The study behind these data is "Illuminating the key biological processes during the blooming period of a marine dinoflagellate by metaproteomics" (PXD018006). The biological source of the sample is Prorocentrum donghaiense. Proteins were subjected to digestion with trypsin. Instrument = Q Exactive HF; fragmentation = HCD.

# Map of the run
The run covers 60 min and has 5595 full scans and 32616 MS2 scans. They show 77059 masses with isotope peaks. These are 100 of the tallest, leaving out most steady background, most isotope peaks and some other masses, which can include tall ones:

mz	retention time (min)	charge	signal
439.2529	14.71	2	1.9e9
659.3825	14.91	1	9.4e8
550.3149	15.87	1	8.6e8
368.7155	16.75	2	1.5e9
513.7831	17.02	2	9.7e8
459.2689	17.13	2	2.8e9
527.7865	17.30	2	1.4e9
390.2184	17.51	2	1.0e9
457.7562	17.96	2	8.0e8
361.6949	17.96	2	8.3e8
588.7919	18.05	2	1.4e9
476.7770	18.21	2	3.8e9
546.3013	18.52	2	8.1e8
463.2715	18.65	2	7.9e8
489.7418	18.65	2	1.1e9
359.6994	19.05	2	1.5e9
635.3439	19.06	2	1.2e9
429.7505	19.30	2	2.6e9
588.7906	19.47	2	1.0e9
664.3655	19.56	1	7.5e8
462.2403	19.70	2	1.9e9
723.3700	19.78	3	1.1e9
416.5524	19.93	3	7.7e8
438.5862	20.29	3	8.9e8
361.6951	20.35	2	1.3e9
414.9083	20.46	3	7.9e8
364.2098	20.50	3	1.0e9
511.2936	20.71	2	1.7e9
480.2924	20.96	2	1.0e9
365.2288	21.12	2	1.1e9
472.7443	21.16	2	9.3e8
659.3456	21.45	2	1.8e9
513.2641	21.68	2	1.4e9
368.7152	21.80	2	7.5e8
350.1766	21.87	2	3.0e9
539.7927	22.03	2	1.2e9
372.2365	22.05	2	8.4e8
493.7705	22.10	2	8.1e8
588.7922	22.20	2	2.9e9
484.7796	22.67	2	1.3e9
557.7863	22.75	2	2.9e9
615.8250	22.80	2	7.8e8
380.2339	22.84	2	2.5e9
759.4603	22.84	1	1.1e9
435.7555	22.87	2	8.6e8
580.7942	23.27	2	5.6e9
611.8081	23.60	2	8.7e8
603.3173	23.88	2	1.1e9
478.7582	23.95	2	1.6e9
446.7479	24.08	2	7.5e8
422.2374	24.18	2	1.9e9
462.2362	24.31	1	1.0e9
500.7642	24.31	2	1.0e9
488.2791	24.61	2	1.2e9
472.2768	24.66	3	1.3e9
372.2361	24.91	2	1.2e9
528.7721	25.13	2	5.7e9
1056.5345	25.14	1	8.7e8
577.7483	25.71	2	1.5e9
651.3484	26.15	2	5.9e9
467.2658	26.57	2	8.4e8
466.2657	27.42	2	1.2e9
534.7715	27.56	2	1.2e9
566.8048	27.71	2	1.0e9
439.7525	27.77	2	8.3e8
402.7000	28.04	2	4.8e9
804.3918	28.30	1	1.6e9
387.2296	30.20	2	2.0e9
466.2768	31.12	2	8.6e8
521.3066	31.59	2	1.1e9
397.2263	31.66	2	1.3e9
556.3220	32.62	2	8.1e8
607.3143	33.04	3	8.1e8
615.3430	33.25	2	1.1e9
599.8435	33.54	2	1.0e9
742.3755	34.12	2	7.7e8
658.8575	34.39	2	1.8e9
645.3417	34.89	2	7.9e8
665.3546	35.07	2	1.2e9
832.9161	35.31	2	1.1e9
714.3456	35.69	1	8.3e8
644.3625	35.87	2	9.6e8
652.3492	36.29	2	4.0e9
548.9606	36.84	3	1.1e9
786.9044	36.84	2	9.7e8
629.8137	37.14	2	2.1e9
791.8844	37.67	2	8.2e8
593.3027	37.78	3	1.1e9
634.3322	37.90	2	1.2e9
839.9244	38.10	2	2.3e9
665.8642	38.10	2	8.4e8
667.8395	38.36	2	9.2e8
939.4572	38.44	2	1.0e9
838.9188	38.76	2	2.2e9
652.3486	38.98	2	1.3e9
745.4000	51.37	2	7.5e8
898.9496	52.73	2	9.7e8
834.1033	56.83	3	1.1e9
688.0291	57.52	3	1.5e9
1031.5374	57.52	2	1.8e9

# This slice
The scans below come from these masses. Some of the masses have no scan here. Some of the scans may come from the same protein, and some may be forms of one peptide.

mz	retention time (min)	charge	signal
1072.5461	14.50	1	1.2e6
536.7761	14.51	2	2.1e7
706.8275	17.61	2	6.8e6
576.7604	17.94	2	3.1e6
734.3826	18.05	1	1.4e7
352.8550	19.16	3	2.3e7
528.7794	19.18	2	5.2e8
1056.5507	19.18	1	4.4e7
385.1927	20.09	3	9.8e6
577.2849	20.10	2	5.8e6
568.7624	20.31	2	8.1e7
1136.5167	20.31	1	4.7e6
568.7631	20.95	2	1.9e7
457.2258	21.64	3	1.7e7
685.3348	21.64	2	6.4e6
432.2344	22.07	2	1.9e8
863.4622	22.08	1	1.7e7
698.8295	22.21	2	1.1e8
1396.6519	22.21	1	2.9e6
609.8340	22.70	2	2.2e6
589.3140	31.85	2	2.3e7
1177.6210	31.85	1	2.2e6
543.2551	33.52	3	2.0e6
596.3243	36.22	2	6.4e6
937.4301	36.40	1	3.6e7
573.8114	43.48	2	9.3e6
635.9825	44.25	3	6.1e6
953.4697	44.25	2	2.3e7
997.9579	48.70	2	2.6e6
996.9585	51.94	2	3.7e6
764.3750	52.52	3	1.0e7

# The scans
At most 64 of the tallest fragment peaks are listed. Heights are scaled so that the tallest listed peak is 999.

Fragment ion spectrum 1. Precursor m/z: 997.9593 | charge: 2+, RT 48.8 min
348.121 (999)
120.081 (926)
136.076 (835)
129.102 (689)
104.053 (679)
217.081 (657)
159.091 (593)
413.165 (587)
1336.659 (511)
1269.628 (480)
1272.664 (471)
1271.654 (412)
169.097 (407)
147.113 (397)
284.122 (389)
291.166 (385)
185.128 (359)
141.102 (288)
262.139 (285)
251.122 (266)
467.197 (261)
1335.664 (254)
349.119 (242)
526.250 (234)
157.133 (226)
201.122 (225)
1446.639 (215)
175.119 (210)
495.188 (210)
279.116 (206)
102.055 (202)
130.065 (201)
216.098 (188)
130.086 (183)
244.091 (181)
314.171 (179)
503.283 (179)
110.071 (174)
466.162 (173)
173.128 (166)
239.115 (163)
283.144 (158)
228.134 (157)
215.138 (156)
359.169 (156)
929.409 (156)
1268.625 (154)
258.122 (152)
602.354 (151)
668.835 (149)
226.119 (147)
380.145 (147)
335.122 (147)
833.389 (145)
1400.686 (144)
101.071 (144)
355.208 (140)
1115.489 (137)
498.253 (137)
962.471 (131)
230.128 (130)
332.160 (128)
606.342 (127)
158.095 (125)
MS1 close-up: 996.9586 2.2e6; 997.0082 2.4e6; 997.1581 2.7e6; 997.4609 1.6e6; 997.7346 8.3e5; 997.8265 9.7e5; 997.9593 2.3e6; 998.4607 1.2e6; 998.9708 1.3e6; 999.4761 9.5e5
Call: TDMFYPAGFM[Oxidation]DVVQIDK via the M+2 peak
How sure: 95%
Source protein: 40S ribosomal protein S4 (PCOR1329_LOCUS21485, A0ABN9RRE6, Prorocentrum cordatum)
Peak identities:
147.113  y(1)
262.139  y(2)
503.283  y(4)
602.354  y(5)
1335.664  y(12)
217.081  b(2)
348.121  b(3)
495.188  b(4)
129.102  y(1)-H2O
130.086  y(1)-NH3
1271.654  y(12)-CH4SO
467.197  a(4)
226.119  int PAG
314.171  int DVV
332.160  int YPA
101.071  Imm-Q
104.053  Imm-M
120.081  Imm-F
136.076  Imm-Y
1272.664  y(12)-CH4SO isotope
1336.659  y(12) isotope

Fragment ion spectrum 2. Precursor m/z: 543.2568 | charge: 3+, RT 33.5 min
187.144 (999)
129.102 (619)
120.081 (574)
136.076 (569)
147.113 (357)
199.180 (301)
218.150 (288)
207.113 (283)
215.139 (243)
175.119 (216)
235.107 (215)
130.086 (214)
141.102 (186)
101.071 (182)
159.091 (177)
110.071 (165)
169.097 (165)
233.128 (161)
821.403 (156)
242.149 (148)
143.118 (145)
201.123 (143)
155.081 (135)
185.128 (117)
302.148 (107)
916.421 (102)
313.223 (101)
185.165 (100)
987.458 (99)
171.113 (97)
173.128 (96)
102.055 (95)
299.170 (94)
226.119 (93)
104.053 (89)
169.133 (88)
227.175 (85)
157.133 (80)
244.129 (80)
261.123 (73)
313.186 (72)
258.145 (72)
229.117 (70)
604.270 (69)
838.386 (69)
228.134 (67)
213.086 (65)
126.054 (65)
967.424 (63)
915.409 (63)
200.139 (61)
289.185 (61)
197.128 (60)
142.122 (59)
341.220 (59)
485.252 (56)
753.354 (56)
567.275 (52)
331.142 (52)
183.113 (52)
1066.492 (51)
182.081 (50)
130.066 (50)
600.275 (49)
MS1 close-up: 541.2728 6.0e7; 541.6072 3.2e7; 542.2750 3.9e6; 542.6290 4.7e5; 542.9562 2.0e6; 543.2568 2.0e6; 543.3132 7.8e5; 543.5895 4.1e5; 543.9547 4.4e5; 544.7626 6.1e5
Call: YPPGFVETHDYFR
How sure: 99%
Source protein: Protein farnesyltransferase/geranylgeranyltransferase type-1 subunit alpha (PCOR1329_LOCUS23131, A0ABN9RUB0, Prorocentrum cordatum)
Peak identities:
175.119  y(1)
485.252  y(3)
600.275  y(4)
838.386  y(6)
967.424  y(7)
1066.492  y(8)
261.123  b(2)
233.128  a(2)
302.148  int PGF
102.055  Imm-E
110.071  Imm-H
120.081  Imm-F
136.076  Imm-Y

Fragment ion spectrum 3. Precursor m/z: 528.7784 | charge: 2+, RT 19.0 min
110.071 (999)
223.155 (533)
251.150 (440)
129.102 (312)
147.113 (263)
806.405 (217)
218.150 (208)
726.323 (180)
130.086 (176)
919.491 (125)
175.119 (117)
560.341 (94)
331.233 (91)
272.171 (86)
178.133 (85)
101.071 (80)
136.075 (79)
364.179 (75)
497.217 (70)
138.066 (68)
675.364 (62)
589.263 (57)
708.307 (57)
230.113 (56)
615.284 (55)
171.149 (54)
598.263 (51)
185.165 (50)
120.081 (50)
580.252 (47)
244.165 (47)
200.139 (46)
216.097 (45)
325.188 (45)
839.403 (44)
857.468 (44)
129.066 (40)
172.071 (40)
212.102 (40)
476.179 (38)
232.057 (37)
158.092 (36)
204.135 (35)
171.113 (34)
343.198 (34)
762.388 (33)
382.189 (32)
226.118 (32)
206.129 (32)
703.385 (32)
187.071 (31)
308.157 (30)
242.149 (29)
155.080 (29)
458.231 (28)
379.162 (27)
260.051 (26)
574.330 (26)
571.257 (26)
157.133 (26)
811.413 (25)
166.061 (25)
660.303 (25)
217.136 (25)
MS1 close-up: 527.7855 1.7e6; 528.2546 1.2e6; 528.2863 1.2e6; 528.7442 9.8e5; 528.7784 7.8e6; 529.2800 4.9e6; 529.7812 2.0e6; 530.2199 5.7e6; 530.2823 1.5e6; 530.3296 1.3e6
Call: HLMDTQLAK
How sure: 99%
Source protein: RNase H type-1 domain-containing protein (PCOR1329_LOCUS68809, A0ABN9WRH5, Prorocentrum cordatum)
Peak identities:
147.113  y(1)
218.150  y(2)
331.233  y(3)
560.341  y(5)
675.364  y(6)
806.405  y(7)
919.491  y(8)
251.150  b(2)
382.189  b(3)
497.217  b(4)
598.263  b(5)
726.323  b(6)
839.403  b(7)
129.102  y(1)-H2O
130.086  y(1)-NH3
200.139  y(2)-H2O
364.179  b(3)-H2O
580.252  b(5)-H2O
708.307  b(6)-H2O
223.155  a(2)
811.413  a(7)
212.102  int TQ-H2O
230.113  int TQ
242.149  int QL
325.188  int TQL-H2O
343.198  int TQL
476.179  int MDTQ
101.071  Imm-Q
110.071  Imm-H

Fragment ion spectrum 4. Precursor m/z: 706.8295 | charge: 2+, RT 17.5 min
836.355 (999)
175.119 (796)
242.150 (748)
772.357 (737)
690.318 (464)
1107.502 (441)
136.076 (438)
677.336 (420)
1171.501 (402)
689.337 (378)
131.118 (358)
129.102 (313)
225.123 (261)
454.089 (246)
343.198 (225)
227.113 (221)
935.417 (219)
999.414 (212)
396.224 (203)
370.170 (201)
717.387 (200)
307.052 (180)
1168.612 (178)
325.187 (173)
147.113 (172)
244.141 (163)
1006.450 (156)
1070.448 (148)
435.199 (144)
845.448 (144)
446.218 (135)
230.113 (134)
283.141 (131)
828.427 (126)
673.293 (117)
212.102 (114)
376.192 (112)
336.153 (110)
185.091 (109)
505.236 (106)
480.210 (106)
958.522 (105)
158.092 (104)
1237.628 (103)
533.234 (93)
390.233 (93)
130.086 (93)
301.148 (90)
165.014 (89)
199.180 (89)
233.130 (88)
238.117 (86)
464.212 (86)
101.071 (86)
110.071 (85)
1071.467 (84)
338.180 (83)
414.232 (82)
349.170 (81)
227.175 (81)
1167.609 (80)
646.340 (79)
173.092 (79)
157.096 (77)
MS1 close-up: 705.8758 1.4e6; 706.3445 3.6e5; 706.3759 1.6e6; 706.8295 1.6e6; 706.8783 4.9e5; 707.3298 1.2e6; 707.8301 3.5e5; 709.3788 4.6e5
Call: IQTAYPSM[Oxidation]EGSGR
How sure: 99%
Source protein: DNA/RNA-binding protein Alba-like domain-containing protein (PCOR1329_LOCUS16347, A0ABN9R0M4, Prorocentrum cordatum)
Peak identities:
175.119  y(1)
376.192  y(4)
505.236  y(5)
836.355  y(8)
999.414  y(9)
1070.448  y(10)
1171.501  y(11)
242.150  b(2)
343.198  b(3)
414.232  b(4)
158.092  y(1)-NH3
772.357  y(8)-CH4SO
935.417  y(9)-CH4SO
1006.450  y(10)-CH4SO
1107.502  y(11)-CH4SO
225.123  b(2)-NH3
325.187  b(3)-H2O
396.224  b(4)-H2O
283.141  int QTA-H2O
301.148  int QTA
336.153  int TAY
464.212  int QTAY
101.071  Imm-Q
136.076  Imm-Y

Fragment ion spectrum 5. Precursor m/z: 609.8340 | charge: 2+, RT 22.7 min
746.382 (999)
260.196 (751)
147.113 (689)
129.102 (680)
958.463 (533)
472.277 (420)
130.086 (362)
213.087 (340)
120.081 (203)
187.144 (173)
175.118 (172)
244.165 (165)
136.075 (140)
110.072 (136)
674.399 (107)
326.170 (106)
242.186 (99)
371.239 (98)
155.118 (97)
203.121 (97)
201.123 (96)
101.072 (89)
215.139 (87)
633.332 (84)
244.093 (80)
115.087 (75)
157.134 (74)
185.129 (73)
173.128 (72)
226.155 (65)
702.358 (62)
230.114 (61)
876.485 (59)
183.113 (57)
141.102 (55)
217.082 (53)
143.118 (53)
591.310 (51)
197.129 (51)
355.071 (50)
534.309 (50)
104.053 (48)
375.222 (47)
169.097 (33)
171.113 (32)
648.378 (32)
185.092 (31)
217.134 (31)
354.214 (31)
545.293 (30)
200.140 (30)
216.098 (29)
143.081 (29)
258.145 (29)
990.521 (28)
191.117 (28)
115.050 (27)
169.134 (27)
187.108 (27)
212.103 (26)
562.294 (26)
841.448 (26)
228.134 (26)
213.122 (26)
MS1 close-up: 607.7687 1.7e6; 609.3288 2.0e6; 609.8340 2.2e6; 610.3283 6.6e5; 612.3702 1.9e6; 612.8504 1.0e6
Call: TIRYPDPDIK via the M+1 peak
How sure: 99%
Source protein: 40S ribosomal protein S4 (PCOR1329_LOCUS21485, A0ABN9RRE6, Prorocentrum cordatum)
Peak identities:
147.113  y(1)
260.196  y(2)
375.222  y(3)
472.277  y(4)
215.139  b(2)
371.239  b(3)
746.382  b(6)
958.463  b(8)
129.102  y(1)-H2O
130.086  y(1)-NH3
242.186  y(2)-H2O
197.129  b(2)-H2O
354.214  b(3)-NH3
187.144  a(2)
185.092  int PD-CO
213.087  int PD
326.170  int PDI
136.075  Imm-Y

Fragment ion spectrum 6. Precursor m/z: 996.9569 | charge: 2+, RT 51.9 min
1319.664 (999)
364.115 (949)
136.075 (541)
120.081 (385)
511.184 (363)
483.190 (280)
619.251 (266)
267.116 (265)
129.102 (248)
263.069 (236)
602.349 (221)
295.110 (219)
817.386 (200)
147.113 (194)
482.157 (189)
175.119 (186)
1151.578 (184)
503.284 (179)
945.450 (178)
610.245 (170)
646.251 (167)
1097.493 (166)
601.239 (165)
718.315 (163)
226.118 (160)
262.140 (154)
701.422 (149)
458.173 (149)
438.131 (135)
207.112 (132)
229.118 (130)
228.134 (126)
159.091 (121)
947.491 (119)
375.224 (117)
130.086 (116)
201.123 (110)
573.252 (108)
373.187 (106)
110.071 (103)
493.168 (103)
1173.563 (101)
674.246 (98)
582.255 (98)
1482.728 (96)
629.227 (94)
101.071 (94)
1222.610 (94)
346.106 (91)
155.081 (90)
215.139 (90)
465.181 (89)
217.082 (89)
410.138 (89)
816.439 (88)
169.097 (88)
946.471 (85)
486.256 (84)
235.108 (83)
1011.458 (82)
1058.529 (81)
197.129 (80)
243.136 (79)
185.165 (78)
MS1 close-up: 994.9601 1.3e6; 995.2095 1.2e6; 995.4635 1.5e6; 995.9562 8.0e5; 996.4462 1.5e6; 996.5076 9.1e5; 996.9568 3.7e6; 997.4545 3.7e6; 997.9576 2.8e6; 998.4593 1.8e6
Call: TDM[Oxidation]FYPAGFMDVVQIDK
How sure: 99%
Source protein: 40S ribosomal protein S4 (PCOR1329_LOCUS21485, A0ABN9RRE6, Prorocentrum cordatum)
Peak identities:
147.113  y(1)
262.140  y(2)
375.224  y(3)
503.284  y(4)
602.349  y(5)
701.422  y(6)
816.439  y(7)
947.491  y(8)
1151.578  y(10)
1222.610  y(11)
1319.664  y(12)
1482.728  y(13)
217.082  b(2)
364.115  b(3)
511.184  b(4)
674.246  b(5)
129.102  y(1)-H2O
130.086  y(1)-NH3
486.256  y(4)-NH3
346.106  b(3)-H2O
493.168  b(4)-H2O
610.245  b(5)-CH4SO
483.190  a(4)
646.251  a(5)
169.097  int PA
201.123  int ID-CO
226.118  int PAG
228.134  int VQ
229.118  int ID
263.069  int DM[Oxidation]
267.116  int M[Oxidation]F-CO
295.110  int M[Oxidation]F
373.187  int PAGF
410.138  int DM[Oxidation]F
458.173  int M[Oxidation]FY
619.251  int PAGFMD
101.071  Imm-Q
120.081  Imm-F
136.075  Imm-Y

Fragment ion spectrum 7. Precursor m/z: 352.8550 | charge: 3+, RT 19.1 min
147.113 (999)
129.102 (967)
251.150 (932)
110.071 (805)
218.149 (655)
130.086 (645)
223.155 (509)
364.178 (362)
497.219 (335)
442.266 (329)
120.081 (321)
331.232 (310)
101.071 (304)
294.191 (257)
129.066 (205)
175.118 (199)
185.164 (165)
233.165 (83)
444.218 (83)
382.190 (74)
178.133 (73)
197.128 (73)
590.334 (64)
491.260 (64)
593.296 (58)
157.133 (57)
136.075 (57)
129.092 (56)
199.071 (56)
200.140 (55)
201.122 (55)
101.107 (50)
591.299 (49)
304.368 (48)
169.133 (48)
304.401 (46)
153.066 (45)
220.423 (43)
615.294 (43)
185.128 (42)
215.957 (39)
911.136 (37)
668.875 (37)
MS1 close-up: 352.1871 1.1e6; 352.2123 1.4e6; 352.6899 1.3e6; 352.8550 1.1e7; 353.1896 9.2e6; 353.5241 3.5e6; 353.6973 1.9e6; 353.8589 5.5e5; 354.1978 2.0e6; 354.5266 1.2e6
The same neutral mass as scan 3, at another charge and at about the same time. The peaks in common include scan 3's b(2), b(3), b(4), y(1), y(2) and y(3).
Call: HLMDTQLAK
How sure: 99%
Source protein: RNase H type-1 domain-containing protein (PCOR1329_LOCUS68809, A0ABN9WRH5, Prorocentrum cordatum)
Peak identities:
147.113  y(1)
218.149  y(2)
331.232  y(3)
251.150  b(2)
382.190  b(3)
497.219  b(4)
129.102  y(1)-H2O
130.086  y(1)-NH3
200.140  y(2)-H2O
201.122  y(2)-NH3
442.266  y(4)-NH3
364.178  b(3)-H2O
223.155  a(2)
157.133  int LA-CO
185.128  int LA
101.071  Imm-Q
101.107  Imm-K
110.071  Imm-H

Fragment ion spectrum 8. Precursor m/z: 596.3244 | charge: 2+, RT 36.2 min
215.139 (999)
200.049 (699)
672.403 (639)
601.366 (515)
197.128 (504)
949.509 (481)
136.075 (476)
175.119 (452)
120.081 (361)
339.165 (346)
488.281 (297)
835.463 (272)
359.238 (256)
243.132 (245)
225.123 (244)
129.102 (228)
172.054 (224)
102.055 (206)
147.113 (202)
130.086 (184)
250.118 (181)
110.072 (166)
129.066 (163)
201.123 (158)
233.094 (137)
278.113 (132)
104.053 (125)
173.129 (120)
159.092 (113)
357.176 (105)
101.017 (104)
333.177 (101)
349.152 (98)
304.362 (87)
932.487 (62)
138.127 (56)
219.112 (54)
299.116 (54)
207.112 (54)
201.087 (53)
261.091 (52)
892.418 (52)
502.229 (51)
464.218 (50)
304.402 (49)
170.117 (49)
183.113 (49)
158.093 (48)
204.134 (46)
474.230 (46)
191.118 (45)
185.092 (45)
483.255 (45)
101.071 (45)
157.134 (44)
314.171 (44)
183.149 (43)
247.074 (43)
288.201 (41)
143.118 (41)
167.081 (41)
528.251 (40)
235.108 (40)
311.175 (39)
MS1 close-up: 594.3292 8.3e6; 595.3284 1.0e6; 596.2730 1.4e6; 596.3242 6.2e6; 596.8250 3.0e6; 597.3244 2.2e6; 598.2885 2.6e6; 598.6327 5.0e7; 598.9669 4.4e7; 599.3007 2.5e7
Call: EINYALEALR
How sure: 99%
Source protein: Protein farnesyltransferase/geranylgeranyltransferase type-1 subunit alpha (PCOR1329_LOCUS23131, A0ABN9RUB0, Prorocentrum cordatum)
Peak identities:
175.119  y(1)
288.201  y(2)
359.238  y(3)
488.281  y(4)
601.366  y(5)
672.403  y(6)
835.463  y(7)
949.509  y(8)
243.132  b(2)
357.176  b(3)
158.093  y(1)-NH3
932.487  y(8)-NH3
225.123  b(2)-H2O
339.165  b(3)-H2O
502.229  b(4)-H2O
102.055  a(1)
215.139  a(2)
201.087  int EA
207.112  int YA-CO
235.108  int YA
250.118  int NY-CO
278.113  int NY
314.171  int ALE
349.152  int NYA
136.075  Imm-Y

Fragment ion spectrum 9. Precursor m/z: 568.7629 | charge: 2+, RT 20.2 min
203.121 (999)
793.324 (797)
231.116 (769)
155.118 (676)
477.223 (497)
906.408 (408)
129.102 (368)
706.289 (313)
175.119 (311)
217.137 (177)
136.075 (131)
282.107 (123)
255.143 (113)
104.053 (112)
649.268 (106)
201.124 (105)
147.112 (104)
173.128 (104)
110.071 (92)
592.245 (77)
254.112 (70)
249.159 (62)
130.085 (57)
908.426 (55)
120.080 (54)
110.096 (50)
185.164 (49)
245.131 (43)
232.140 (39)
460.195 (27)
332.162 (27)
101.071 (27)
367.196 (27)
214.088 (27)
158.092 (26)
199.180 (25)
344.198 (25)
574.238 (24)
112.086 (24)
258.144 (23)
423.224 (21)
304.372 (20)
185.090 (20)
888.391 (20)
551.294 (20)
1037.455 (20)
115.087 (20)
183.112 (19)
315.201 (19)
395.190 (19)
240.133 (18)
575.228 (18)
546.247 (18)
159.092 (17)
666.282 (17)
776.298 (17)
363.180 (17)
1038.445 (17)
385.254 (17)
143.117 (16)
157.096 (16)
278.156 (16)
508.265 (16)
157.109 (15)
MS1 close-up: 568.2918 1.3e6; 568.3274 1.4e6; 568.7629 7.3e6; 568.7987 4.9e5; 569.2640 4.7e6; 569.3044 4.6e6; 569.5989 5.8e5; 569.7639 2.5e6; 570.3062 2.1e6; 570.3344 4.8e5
Call: VMISGGN[Deamidated]NMGR
How sure: 99%
Source protein: 40S ribosomal protein S4 (PCOR1329_LOCUS21485, A0ABN9RRE6, Prorocentrum cordatum)
Peak identities:
175.119  y(1)
232.140  y(2)
363.180  y(3)
477.223  y(4)
592.245  y(5)
649.268  y(6)
706.289  y(7)
793.324  y(8)
906.408  y(9)
1037.455  y(10)
231.116  b(2)
344.198  b(3)
157.109  y(1)-H2O
158.092  y(1)-NH3
460.195  y(4)-NH3
575.228  y(5)-NH3
776.298  y(8)-NH3
888.391  y(9)-H2O
203.121  a(2)
173.128  int IS-CO
183.112  int IS-H2O
201.124  int IS
217.137  int MI-CO
240.133  int ISG-H2O
245.131  int MI
258.144  int ISG
332.162  int MIS
104.053  Imm-M
112.086  Imm-R-NH3

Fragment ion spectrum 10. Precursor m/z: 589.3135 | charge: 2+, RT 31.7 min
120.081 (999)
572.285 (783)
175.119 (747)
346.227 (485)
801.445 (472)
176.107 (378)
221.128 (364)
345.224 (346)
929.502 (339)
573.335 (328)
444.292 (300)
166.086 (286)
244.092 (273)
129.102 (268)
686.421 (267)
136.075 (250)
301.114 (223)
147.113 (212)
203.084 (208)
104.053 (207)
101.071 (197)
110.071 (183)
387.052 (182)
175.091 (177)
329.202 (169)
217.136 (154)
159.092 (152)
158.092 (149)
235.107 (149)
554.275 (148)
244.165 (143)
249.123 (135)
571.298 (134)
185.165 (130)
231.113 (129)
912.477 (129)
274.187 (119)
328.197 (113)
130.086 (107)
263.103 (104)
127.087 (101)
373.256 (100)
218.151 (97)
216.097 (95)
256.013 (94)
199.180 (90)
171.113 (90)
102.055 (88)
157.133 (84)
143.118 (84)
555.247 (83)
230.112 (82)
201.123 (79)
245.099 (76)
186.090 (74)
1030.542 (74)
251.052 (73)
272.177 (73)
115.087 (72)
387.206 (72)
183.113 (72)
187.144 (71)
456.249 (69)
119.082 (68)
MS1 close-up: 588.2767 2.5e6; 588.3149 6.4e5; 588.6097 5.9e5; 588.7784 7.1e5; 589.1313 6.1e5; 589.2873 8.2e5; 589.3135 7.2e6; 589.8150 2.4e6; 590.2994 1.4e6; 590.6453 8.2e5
Call: FTQDLEAVVR
How sure: 99%
Source protein: Methenyltetrahydrofolate cyclohydrolase (PCOR1329_LOCUS14613, A0ABN9QVQ8, Prorocentrum cordatum)
Peak identities:
175.119  y(1)
274.187  y(2)
373.256  y(3)
444.292  y(4)
573.335  y(5)
686.421  y(6)
801.445  y(7)
929.502  y(8)
1030.542  y(9)
249.123  b(2)
158.092  y(1)-NH3
912.477  y(8)-NH3
456.249  y(8)-H2O++
231.113  b(2)-H2O
221.128  a(2)
101.071  Imm-Q
102.055  Imm-E
120.081  Imm-F

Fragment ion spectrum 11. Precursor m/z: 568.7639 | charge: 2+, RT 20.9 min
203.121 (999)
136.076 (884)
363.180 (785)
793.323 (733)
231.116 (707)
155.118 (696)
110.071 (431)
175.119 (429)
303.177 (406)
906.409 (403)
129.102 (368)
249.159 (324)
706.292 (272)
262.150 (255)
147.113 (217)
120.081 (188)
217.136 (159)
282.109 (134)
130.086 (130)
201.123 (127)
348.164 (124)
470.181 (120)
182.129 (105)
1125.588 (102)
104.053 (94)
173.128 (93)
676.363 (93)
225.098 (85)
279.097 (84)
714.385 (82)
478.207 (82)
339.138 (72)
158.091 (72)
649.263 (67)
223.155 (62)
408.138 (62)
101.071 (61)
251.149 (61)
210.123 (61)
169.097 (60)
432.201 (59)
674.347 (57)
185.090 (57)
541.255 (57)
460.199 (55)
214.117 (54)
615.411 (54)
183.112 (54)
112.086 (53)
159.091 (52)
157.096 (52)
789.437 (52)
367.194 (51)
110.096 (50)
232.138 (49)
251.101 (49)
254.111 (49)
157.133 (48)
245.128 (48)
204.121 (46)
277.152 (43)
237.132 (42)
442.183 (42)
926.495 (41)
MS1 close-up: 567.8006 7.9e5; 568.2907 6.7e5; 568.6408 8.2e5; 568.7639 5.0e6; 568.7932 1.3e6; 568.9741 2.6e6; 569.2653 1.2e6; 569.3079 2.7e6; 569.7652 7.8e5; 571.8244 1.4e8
Same precursor as scan 9. A modification may sit on another residue here, which would move the fragments between the two sites. Recurring here: that scan's b(2), y(1), y(2), y(3), y(7), y(8) and y(9).
Call: VMISGGNN[Deamidated]MGR
How sure: 95%
Source protein: 40S ribosomal protein S4 (PCOR1329_LOCUS21485, A0ABN9RRE6, Prorocentrum cordatum)
Peak identities:
175.119  y(1)
232.138  y(2)
363.180  y(3)
478.207  y(4)
706.292  y(7)
793.323  y(8)
906.409  y(9)
231.116  b(2)
158.091  y(1)-NH3
460.199  y(4)-H2O
203.121  a(2)
173.128  int IS-CO
183.112  int IS-H2O
201.123  int IS
104.053  Imm-M
112.086  Imm-R-NH3

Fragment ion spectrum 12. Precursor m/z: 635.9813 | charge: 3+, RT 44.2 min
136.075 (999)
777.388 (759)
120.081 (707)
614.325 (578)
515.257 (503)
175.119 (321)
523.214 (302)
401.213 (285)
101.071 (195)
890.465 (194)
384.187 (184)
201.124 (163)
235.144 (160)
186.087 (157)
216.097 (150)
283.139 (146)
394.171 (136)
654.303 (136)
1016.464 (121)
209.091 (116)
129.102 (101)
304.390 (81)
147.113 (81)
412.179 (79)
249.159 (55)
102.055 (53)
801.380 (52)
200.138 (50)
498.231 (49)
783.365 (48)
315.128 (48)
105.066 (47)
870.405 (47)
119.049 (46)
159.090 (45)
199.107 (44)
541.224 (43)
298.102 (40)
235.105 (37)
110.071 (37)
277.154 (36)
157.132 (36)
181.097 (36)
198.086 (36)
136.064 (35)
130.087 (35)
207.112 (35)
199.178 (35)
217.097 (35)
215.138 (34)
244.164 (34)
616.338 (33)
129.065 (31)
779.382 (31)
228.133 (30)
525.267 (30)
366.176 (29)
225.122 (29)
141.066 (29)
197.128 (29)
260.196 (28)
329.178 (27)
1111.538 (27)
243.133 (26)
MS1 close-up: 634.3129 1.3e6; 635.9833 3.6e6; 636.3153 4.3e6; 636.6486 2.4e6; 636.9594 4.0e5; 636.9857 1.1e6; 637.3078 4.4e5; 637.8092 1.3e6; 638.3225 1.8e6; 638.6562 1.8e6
Call: QPGQ[Deamidated]ELFSQLYVNPER
How sure: 65%
Also possible: Q[Deamidated]PGQELFSQLYVNPER 30%
Source protein: Uncharacterized protein (PCOR1329_LOCUS34230, A0ABN9T029, Prorocentrum cordatum)
Peak identities for the leading candidate:
175.119  y(1)
401.213  y(3)
515.257  y(4)
614.325  y(5)
777.388  y(6)
890.465  y(7)
283.139  b(3)
412.179  b(4)
541.224  b(5)
654.303  b(6)
801.380  b(7)
1016.464  b(9)
384.187  y(3)-NH3
498.231  y(4)-NH3
209.091  b(2)-NH3
394.171  b(4)-H2O
523.214  b(5)-H2O
783.365  b(7)-H2O
870.405  b(8)-H2O
1111.538  b(10)-H2O
101.071  a(1)
198.086  int SQ-H2O
207.112  int FS-CO
215.138  int EL-CO
216.097  int SQ
217.097  int FS-H2O
225.122  int EL-H2O
235.105  int FS
243.133  int EL
249.159  int LY-CO
277.154  int LY
102.055  Imm-E
120.081  Imm-F
136.075  Imm-Y

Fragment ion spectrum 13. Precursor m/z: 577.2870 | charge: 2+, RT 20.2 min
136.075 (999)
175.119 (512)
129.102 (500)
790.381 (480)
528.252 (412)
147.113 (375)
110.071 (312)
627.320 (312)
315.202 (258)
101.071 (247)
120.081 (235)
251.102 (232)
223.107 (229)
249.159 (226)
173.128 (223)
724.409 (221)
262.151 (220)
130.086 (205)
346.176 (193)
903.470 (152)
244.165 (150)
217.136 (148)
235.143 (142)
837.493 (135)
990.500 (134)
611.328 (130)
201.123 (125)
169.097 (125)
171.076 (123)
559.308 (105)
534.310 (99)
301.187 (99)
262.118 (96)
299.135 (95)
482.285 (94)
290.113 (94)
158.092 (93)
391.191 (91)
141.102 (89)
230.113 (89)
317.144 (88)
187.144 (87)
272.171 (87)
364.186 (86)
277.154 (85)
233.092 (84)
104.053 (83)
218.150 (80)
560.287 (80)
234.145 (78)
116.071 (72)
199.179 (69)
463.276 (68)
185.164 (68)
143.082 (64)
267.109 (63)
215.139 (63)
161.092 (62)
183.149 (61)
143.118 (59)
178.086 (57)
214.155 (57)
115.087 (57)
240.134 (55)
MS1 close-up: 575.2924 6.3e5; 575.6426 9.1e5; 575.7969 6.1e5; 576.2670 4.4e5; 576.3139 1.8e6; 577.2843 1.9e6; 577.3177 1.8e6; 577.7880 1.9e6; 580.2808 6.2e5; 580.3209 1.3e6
Call: YSIYVHESR
How sure: 99%
Source protein: Protein xylosyltransferase (PCOR1329_LOCUS64966, A0ABN9W8D5, Prorocentrum cordatum)
Peak identities:
175.119  y(1)
262.151  y(2)
391.191  y(3)
528.252  y(4)
627.320  y(5)
790.381  y(6)
903.470  y(7)
990.500  y(8)
251.102  b(2)
364.186  b(3)
158.092  y(1)-NH3
233.092  b(2)-H2O
346.176  b(3)-H2O
223.107  a(2)
173.128  int SI-CO
201.123  int SI
249.159  int IY-CO
267.109  int HE
277.154  int IY
110.071  Imm-H
136.075  Imm-Y

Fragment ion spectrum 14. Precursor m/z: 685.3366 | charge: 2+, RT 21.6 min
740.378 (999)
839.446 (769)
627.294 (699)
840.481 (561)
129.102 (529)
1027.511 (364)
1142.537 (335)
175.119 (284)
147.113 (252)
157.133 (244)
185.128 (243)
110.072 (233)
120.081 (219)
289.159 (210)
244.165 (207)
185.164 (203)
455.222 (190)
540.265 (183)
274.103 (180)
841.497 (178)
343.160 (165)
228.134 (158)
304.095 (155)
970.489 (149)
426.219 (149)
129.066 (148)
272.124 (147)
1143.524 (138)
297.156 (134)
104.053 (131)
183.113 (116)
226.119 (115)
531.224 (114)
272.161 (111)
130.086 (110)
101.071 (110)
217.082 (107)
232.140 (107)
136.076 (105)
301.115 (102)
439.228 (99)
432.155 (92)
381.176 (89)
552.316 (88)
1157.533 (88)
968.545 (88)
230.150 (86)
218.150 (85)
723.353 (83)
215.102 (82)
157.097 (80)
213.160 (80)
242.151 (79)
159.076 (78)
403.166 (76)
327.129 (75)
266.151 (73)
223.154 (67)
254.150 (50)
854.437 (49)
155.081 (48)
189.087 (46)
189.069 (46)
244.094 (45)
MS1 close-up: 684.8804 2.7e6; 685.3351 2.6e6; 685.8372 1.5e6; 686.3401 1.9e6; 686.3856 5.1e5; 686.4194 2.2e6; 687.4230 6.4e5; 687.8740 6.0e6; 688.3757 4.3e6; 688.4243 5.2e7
Call: AGVN[Deamidated]GMVLSNHGGR
How sure: 99%
Source protein: Uncharacterized protein (PCOR1329_LOCUS34230, A0ABN9T029, Prorocentrum cordatum)
Peak identities:
175.119  y(1)
232.140  y(2)
289.159  y(3)
426.219  y(4)
540.265  y(5)
627.294  y(6)
740.378  y(7)
839.446  y(8)
970.489  y(9)
1027.511  y(10)
1142.537  y(11)
129.066  b(2)
228.134  b(3)
343.160  b(4)
531.224  b(6)
723.353  y(7)-NH3
101.071  a(2)
129.102  int GV-CO
157.097  int GV
185.164  int VL-CO
189.069  int GM
213.160  int VL
215.102  int VN[Deamidated]
272.124  int GVN[Deamidated]
304.095  int N[Deamidated]GM
403.166  int VN[Deamidated]GM
104.053  Imm-M
110.072  Imm-H

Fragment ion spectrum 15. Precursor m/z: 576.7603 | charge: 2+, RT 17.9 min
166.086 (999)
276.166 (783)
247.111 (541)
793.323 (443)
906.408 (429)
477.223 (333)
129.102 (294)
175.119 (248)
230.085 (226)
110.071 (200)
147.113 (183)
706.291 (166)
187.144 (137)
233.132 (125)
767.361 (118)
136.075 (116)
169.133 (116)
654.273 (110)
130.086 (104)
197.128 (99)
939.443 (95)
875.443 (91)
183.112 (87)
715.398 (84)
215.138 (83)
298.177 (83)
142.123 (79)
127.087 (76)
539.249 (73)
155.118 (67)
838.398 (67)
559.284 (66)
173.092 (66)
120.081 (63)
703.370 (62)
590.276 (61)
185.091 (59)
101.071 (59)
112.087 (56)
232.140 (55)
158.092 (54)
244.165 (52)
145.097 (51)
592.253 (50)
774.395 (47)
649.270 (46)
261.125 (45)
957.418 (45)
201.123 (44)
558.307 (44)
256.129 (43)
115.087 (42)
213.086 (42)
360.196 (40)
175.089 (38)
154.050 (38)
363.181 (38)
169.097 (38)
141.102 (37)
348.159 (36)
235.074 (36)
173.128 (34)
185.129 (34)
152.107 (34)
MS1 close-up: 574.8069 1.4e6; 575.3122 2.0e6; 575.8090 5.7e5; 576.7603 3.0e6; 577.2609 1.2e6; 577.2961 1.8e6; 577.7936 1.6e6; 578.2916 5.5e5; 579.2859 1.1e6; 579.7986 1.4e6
Relative to scan 11, this peptide measures about 15.99 Da heavier. Shared peaks include scan 11's y(1), y(2), y(3), y(7), y(8) and y(9). Moved by the same mass: that scan's b(2) to 247.111.
Call: VM[Oxidation]ISGGN[Deamidated]NMGR
How sure: 98%
Source protein: 40S ribosomal protein S4 (PCOR1329_LOCUS21485, A0ABN9RRE6, Prorocentrum cordatum)
Peak identities:
175.119  y(1)
232.140  y(2)
363.181  y(3)
477.223  y(4)
592.253  y(5)
649.270  y(6)
706.291  y(7)
793.323  y(8)
906.408  y(9)
247.111  b(2)
360.196  b(3)
158.092  y(1)-NH3
183.112  b(2)-CH4SO
348.159  int M[Oxidation]IS
112.087  Imm-R-NH3

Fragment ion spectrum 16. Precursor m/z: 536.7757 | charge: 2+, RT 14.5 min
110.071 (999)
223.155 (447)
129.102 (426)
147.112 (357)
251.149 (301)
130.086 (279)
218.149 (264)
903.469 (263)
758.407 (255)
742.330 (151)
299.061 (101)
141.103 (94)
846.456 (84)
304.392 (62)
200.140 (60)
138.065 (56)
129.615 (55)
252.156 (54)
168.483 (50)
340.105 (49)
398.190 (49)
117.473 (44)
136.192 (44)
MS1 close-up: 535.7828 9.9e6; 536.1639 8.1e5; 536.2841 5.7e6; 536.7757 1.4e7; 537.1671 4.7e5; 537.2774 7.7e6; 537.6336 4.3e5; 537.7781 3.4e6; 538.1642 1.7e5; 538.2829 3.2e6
Against scan 7, this peptide measures about 15.99 Da heavier. Shared peaks include that scan's b(2), y(1) and y(2).
Call: HLM[Oxidation]DTQLAK
How sure: 99%
Source protein: RNase H type-1 domain-containing protein (PCOR1329_LOCUS68809, A0ABN9WRH5, Prorocentrum cordatum)
Peak identities:
147.112  y(1)
218.149  y(2)
251.149  b(2)
129.102  y(1)-H2O
130.086  y(1)-NH3
200.140  y(2)-H2O
758.407  y(7)-CH4SO
223.155  a(2)
110.071  Imm-H

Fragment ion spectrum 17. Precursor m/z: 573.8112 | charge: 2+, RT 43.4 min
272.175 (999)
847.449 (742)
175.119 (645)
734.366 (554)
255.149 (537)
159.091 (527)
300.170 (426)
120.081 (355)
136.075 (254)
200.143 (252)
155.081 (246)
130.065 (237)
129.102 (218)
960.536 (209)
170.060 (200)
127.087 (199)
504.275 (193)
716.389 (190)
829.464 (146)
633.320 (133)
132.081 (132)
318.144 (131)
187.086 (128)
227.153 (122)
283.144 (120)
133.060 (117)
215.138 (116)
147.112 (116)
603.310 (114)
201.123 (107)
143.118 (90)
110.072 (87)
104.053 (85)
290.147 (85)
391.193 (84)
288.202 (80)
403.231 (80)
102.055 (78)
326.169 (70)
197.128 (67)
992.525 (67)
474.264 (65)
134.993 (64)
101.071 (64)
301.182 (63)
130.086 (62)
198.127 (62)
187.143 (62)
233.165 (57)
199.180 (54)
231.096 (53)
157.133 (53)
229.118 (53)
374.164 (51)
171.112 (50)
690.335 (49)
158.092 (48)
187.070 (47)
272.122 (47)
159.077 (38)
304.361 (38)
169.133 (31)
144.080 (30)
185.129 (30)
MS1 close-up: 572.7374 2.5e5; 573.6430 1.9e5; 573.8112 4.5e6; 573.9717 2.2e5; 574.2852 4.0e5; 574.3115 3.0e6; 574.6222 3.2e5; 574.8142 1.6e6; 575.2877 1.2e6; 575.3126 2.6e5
Call: WLITEITDR
How sure: 99%
Source protein: Protein farnesyltransferase/geranylgeranyltransferase type-1 subunit alpha (PCOR1329_LOCUS23131, A0ABN9RUB0, Prorocentrum cordatum)
Peak identities:
175.119  y(1)
290.147  y(2)
391.193  y(3)
504.275  y(4)
633.320  y(5)
734.366  y(6)
847.449  y(7)
960.536  y(8)
300.170  b(2)
158.092  y(1)-NH3
374.164  y(3)-NH3
272.175  a(2)
187.143  int IT-CO
197.128  int IT-H2O
215.138  int IT
231.096  int TE
102.055  Imm-E
159.091  Imm-W

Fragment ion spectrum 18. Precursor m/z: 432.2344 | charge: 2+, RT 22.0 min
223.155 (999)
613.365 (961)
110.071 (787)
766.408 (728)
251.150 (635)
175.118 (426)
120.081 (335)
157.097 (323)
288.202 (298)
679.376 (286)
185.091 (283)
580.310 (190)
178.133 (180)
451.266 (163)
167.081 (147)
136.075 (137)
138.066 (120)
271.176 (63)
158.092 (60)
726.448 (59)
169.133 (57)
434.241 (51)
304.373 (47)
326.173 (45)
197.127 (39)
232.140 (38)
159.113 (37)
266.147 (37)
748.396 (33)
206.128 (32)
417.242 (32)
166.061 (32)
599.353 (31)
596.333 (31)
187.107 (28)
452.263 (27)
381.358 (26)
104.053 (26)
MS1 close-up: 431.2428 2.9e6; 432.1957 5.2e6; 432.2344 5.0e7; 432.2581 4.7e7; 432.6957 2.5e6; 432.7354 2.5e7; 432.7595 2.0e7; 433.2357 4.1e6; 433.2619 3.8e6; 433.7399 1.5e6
Call: PSVEYLR
How sure: 99%
Source protein: DNA/RNA-binding protein Alba-like domain-containing protein (PCOR1329_LOCUS16347, A0ABN9R0M4, Prorocentrum cordatum)
Peak identities:
175.118  y(1)
288.202  y(2)
451.266  y(3)
580.310  y(4)
679.376  y(5)
766.408  y(6)
185.091  b(2)
158.092  y(1)-NH3
271.176  y(2)-NH3
434.241  y(3)-NH3
748.396  y(6)-H2O
167.081  b(2)-H2O
266.147  b(3)-H2O
157.097  a(2)
159.113  int SV-CO
187.107  int SV
136.075  Imm-Y

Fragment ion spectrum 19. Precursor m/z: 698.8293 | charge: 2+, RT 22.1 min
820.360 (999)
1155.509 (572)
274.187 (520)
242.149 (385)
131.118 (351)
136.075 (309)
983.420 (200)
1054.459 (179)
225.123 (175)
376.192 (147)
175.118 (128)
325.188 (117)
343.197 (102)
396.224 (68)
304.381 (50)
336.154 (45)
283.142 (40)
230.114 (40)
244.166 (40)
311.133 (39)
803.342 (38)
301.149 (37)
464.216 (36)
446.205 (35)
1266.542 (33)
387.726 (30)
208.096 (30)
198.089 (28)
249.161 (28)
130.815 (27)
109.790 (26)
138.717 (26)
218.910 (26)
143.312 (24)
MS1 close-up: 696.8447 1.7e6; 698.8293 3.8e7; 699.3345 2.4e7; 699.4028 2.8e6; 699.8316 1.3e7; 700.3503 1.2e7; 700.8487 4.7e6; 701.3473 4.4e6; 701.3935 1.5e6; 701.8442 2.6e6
Compared with scan 4, the neutral mass is about 16.00 Da lighter. The peaks in common include that scan's b(2), b(3), y(1) and y(4). Moved by the same mass: scan 4's y(8) to 820.360, y(9) to 983.420, y(10) to 1054.459, y(11) to 1155.509.
Call: IQTAYPSMEGSGR
How sure: 99%
Source protein: DNA/RNA-binding protein Alba-like domain-containing protein (PCOR1329_LOCUS16347, A0ABN9R0M4, Prorocentrum cordatum)
Peak identities:
175.118  y(1)
376.192  y(4)
820.360  y(8)
983.420  y(9)
1054.459  y(10)
1155.509  y(11)
242.149  b(2)
343.197  b(3)
1266.542  y(12)-NH3
225.123  b(2)-NH3
325.188  b(3)-H2O
396.224  b(4)-H2O
230.114  int QT
301.149  int QTA
336.154  int TAY
464.216  int QTAY
136.075  Imm-Y

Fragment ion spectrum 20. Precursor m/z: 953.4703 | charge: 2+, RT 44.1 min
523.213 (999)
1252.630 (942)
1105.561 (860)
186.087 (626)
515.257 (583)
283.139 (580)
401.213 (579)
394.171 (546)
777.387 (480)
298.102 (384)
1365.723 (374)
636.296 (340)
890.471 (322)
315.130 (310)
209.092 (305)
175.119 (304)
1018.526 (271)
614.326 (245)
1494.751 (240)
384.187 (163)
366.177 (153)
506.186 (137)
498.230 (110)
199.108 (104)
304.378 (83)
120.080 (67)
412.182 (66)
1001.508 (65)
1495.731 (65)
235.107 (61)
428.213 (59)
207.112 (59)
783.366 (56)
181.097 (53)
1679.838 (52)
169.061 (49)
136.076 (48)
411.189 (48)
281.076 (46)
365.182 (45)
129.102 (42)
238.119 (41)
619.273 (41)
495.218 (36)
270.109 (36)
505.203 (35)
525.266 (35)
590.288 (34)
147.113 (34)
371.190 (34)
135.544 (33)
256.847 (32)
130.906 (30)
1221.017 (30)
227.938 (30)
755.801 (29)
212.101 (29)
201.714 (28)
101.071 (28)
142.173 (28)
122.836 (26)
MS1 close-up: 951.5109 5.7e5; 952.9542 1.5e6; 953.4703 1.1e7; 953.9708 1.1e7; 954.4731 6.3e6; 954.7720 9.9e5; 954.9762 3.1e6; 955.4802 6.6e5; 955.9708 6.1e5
Call: Q[Deamidated]PGQELFSQLYVNPER
How sure: 85%
Source protein: Uncharacterized protein (PCOR1329_LOCUS34230, A0ABN9T029, Prorocentrum cordatum)
Peak identities:
175.119  y(1)
401.213  y(3)
515.257  y(4)
614.326  y(5)
777.387  y(6)
890.471  y(7)
1018.526  y(8)
1105.561  y(9)
1252.630  y(10)
1365.723  y(11)
1494.751  y(12)
1679.838  y(14)
412.182  b(4)
384.187  y(3)-NH3
498.230  y(4)-NH3
1001.508  y(8)-NH3
209.092  b(2)-H2O
394.171  b(4)-H2O
523.213  b(5)-H2O
636.296  b(6)-H2O
783.366  b(7)-H2O
199.108  a(2)
186.087  int GQ
207.112  int FS-CO
212.101  int NP
235.107  int FS
283.139  int PGQ
315.130  int GQE
371.190  int QEL
428.213  int GQEL
525.266  int PGQEL
101.071  Imm-Q
120.080  Imm-F
136.076  Imm-Y

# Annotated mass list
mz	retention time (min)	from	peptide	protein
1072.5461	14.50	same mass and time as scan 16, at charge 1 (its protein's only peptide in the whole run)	HLM[Oxidation]DTQLAK	RNase H type-1 domain-containing protein (A0ABN9WRH5) (rests on one peptide)
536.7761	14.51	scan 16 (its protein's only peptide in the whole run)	HLM[Oxidation]DTQLAK	RNase H type-1 domain-containing protein (A0ABN9WRH5) (rests on one peptide)
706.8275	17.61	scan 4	IQTAYPSM[Oxidation]EGSGR	DNA/RNA-binding protein Alba-like domain-containing protein (A0ABN9R0M4)
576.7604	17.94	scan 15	VM[Oxidation]ISGGN[Deamidated]NMGR	40S ribosomal protein S4 (A0ABN9RRE6)
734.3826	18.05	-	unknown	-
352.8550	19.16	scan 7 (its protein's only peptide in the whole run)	HLMDTQLAK	RNase H type-1 domain-containing protein (A0ABN9WRH5) (rests on one peptide)
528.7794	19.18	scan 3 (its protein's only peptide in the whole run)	HLMDTQLAK	RNase H type-1 domain-containing protein (A0ABN9WRH5) (rests on one peptide)
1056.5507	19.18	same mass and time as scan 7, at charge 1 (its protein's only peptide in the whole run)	HLMDTQLAK	RNase H type-1 domain-containing protein (A0ABN9WRH5) (rests on one peptide)
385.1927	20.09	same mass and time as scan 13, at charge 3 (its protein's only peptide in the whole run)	YSIYVHESR	Protein xylosyltransferase (A0ABN9W8D5) (rests on one peptide)
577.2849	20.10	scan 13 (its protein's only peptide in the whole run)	YSIYVHESR	Protein xylosyltransferase (A0ABN9W8D5) (rests on one peptide)
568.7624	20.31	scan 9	VMISGGN[Deamidated]NMGR	40S ribosomal protein S4 (A0ABN9RRE6)
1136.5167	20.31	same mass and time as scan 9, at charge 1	VMISGGN[Deamidated]NMGR	40S ribosomal protein S4 (A0ABN9RRE6)
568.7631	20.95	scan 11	VMISGGNN[Deamidated]MGR	40S ribosomal protein S4 (A0ABN9RRE6)
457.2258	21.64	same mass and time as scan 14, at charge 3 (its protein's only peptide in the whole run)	AGVN[Deamidated]GMVLSNHGGR	Uncharacterized protein (A0ABN9T029) (rests on one peptide)
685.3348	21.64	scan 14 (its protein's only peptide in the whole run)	AGVN[Deamidated]GMVLSNHGGR	Uncharacterized protein (A0ABN9T029) (rests on one peptide)
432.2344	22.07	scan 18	PSVEYLR	DNA/RNA-binding protein Alba-like domain-containing protein (A0ABN9R0M4)
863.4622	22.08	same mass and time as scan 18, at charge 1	PSVEYLR	DNA/RNA-binding protein Alba-like domain-containing protein (A0ABN9R0M4)
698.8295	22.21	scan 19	IQTAYPSMEGSGR	DNA/RNA-binding protein Alba-like domain-containing protein (A0ABN9R0M4)
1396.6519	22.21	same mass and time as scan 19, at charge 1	IQTAYPSMEGSGR	DNA/RNA-binding protein Alba-like domain-containing protein (A0ABN9R0M4)
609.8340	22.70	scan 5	TIRYPDPDIK via the M+1 peak	40S ribosomal protein S4 (A0ABN9RRE6)
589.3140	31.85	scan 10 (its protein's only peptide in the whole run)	FTQDLEAVVR	Methenyltetrahydrofolate cyclohydrolase (A0ABN9QVQ8) (rests on one peptide)
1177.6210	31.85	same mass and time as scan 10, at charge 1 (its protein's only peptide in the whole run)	FTQDLEAVVR	Methenyltetrahydrofolate cyclohydrolase (A0ABN9QVQ8) (rests on one peptide)
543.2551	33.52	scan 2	YPPGFVETHDYFR	Protein farnesyltransferase/geranylgeranyltransferase type-1 subunit alpha (A0ABN9RUB0)
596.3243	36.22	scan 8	EINYALEALR	Protein farnesyltransferase/geranylgeranyltransferase type-1 subunit alpha (A0ABN9RUB0)
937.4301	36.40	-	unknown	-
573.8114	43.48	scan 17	WLITEITDR	Protein farnesyltransferase/geranylgeranyltransferase type-1 subunit alpha (A0ABN9RUB0)
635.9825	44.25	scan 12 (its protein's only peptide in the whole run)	QPGQ[Deamidated]ELFSQLYVNPER (site uncertain)	Uncharacterized protein (A0ABN9T029) (rests on one peptide)
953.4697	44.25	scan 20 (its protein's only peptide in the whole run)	Q[Deamidated]PGQELFSQLYVNPER	Uncharacterized protein (A0ABN9T029) (rests on one peptide)
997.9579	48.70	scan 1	TDMFYPAGFM[Oxidation]DVVQIDK via the M+2 peak	40S ribosomal protein S4 (A0ABN9RRE6)
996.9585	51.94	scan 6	TDM[Oxidation]FYPAGFMDVVQIDK	40S ribosomal protein S4 (A0ABN9RRE6)
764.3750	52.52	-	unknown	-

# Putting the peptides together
- Scans 1, 5, 6, 9, 11 and 15: 3 peptides of 40S ribosomal protein S4 (PCOR1329_LOCUS21485, A0ABN9RRE6, Prorocentrum cordatum). These scans cover residues 78-94, 146-155 and 181-191 of its 258 residues.
- Scans 2, 8 and 17: 3 peptides of Protein farnesyltransferase/geranylgeranyltransferase type-1 subunit alpha (PCOR1329_LOCUS23131, A0ABN9RUB0, Prorocentrum cordatum). These scans cover residues 42-54, 124-132 and 227-236 of its 437 residues.
- Scans 4, 18 and 19: 2 peptides of DNA/RNA-binding protein Alba-like domain-containing protein (PCOR1329_LOCUS16347, A0ABN9R0M4, Prorocentrum cordatum). These scans cover residues 65-71 and 100-112 of its 124 residues.
- Scans 12, 14 and 20: 2 peptides of Uncharacterized protein (PCOR1329_LOCUS34230, A0ABN9T029, Prorocentrum cordatum). These scans cover residues 244-259 and 365-378 of its 512 residues.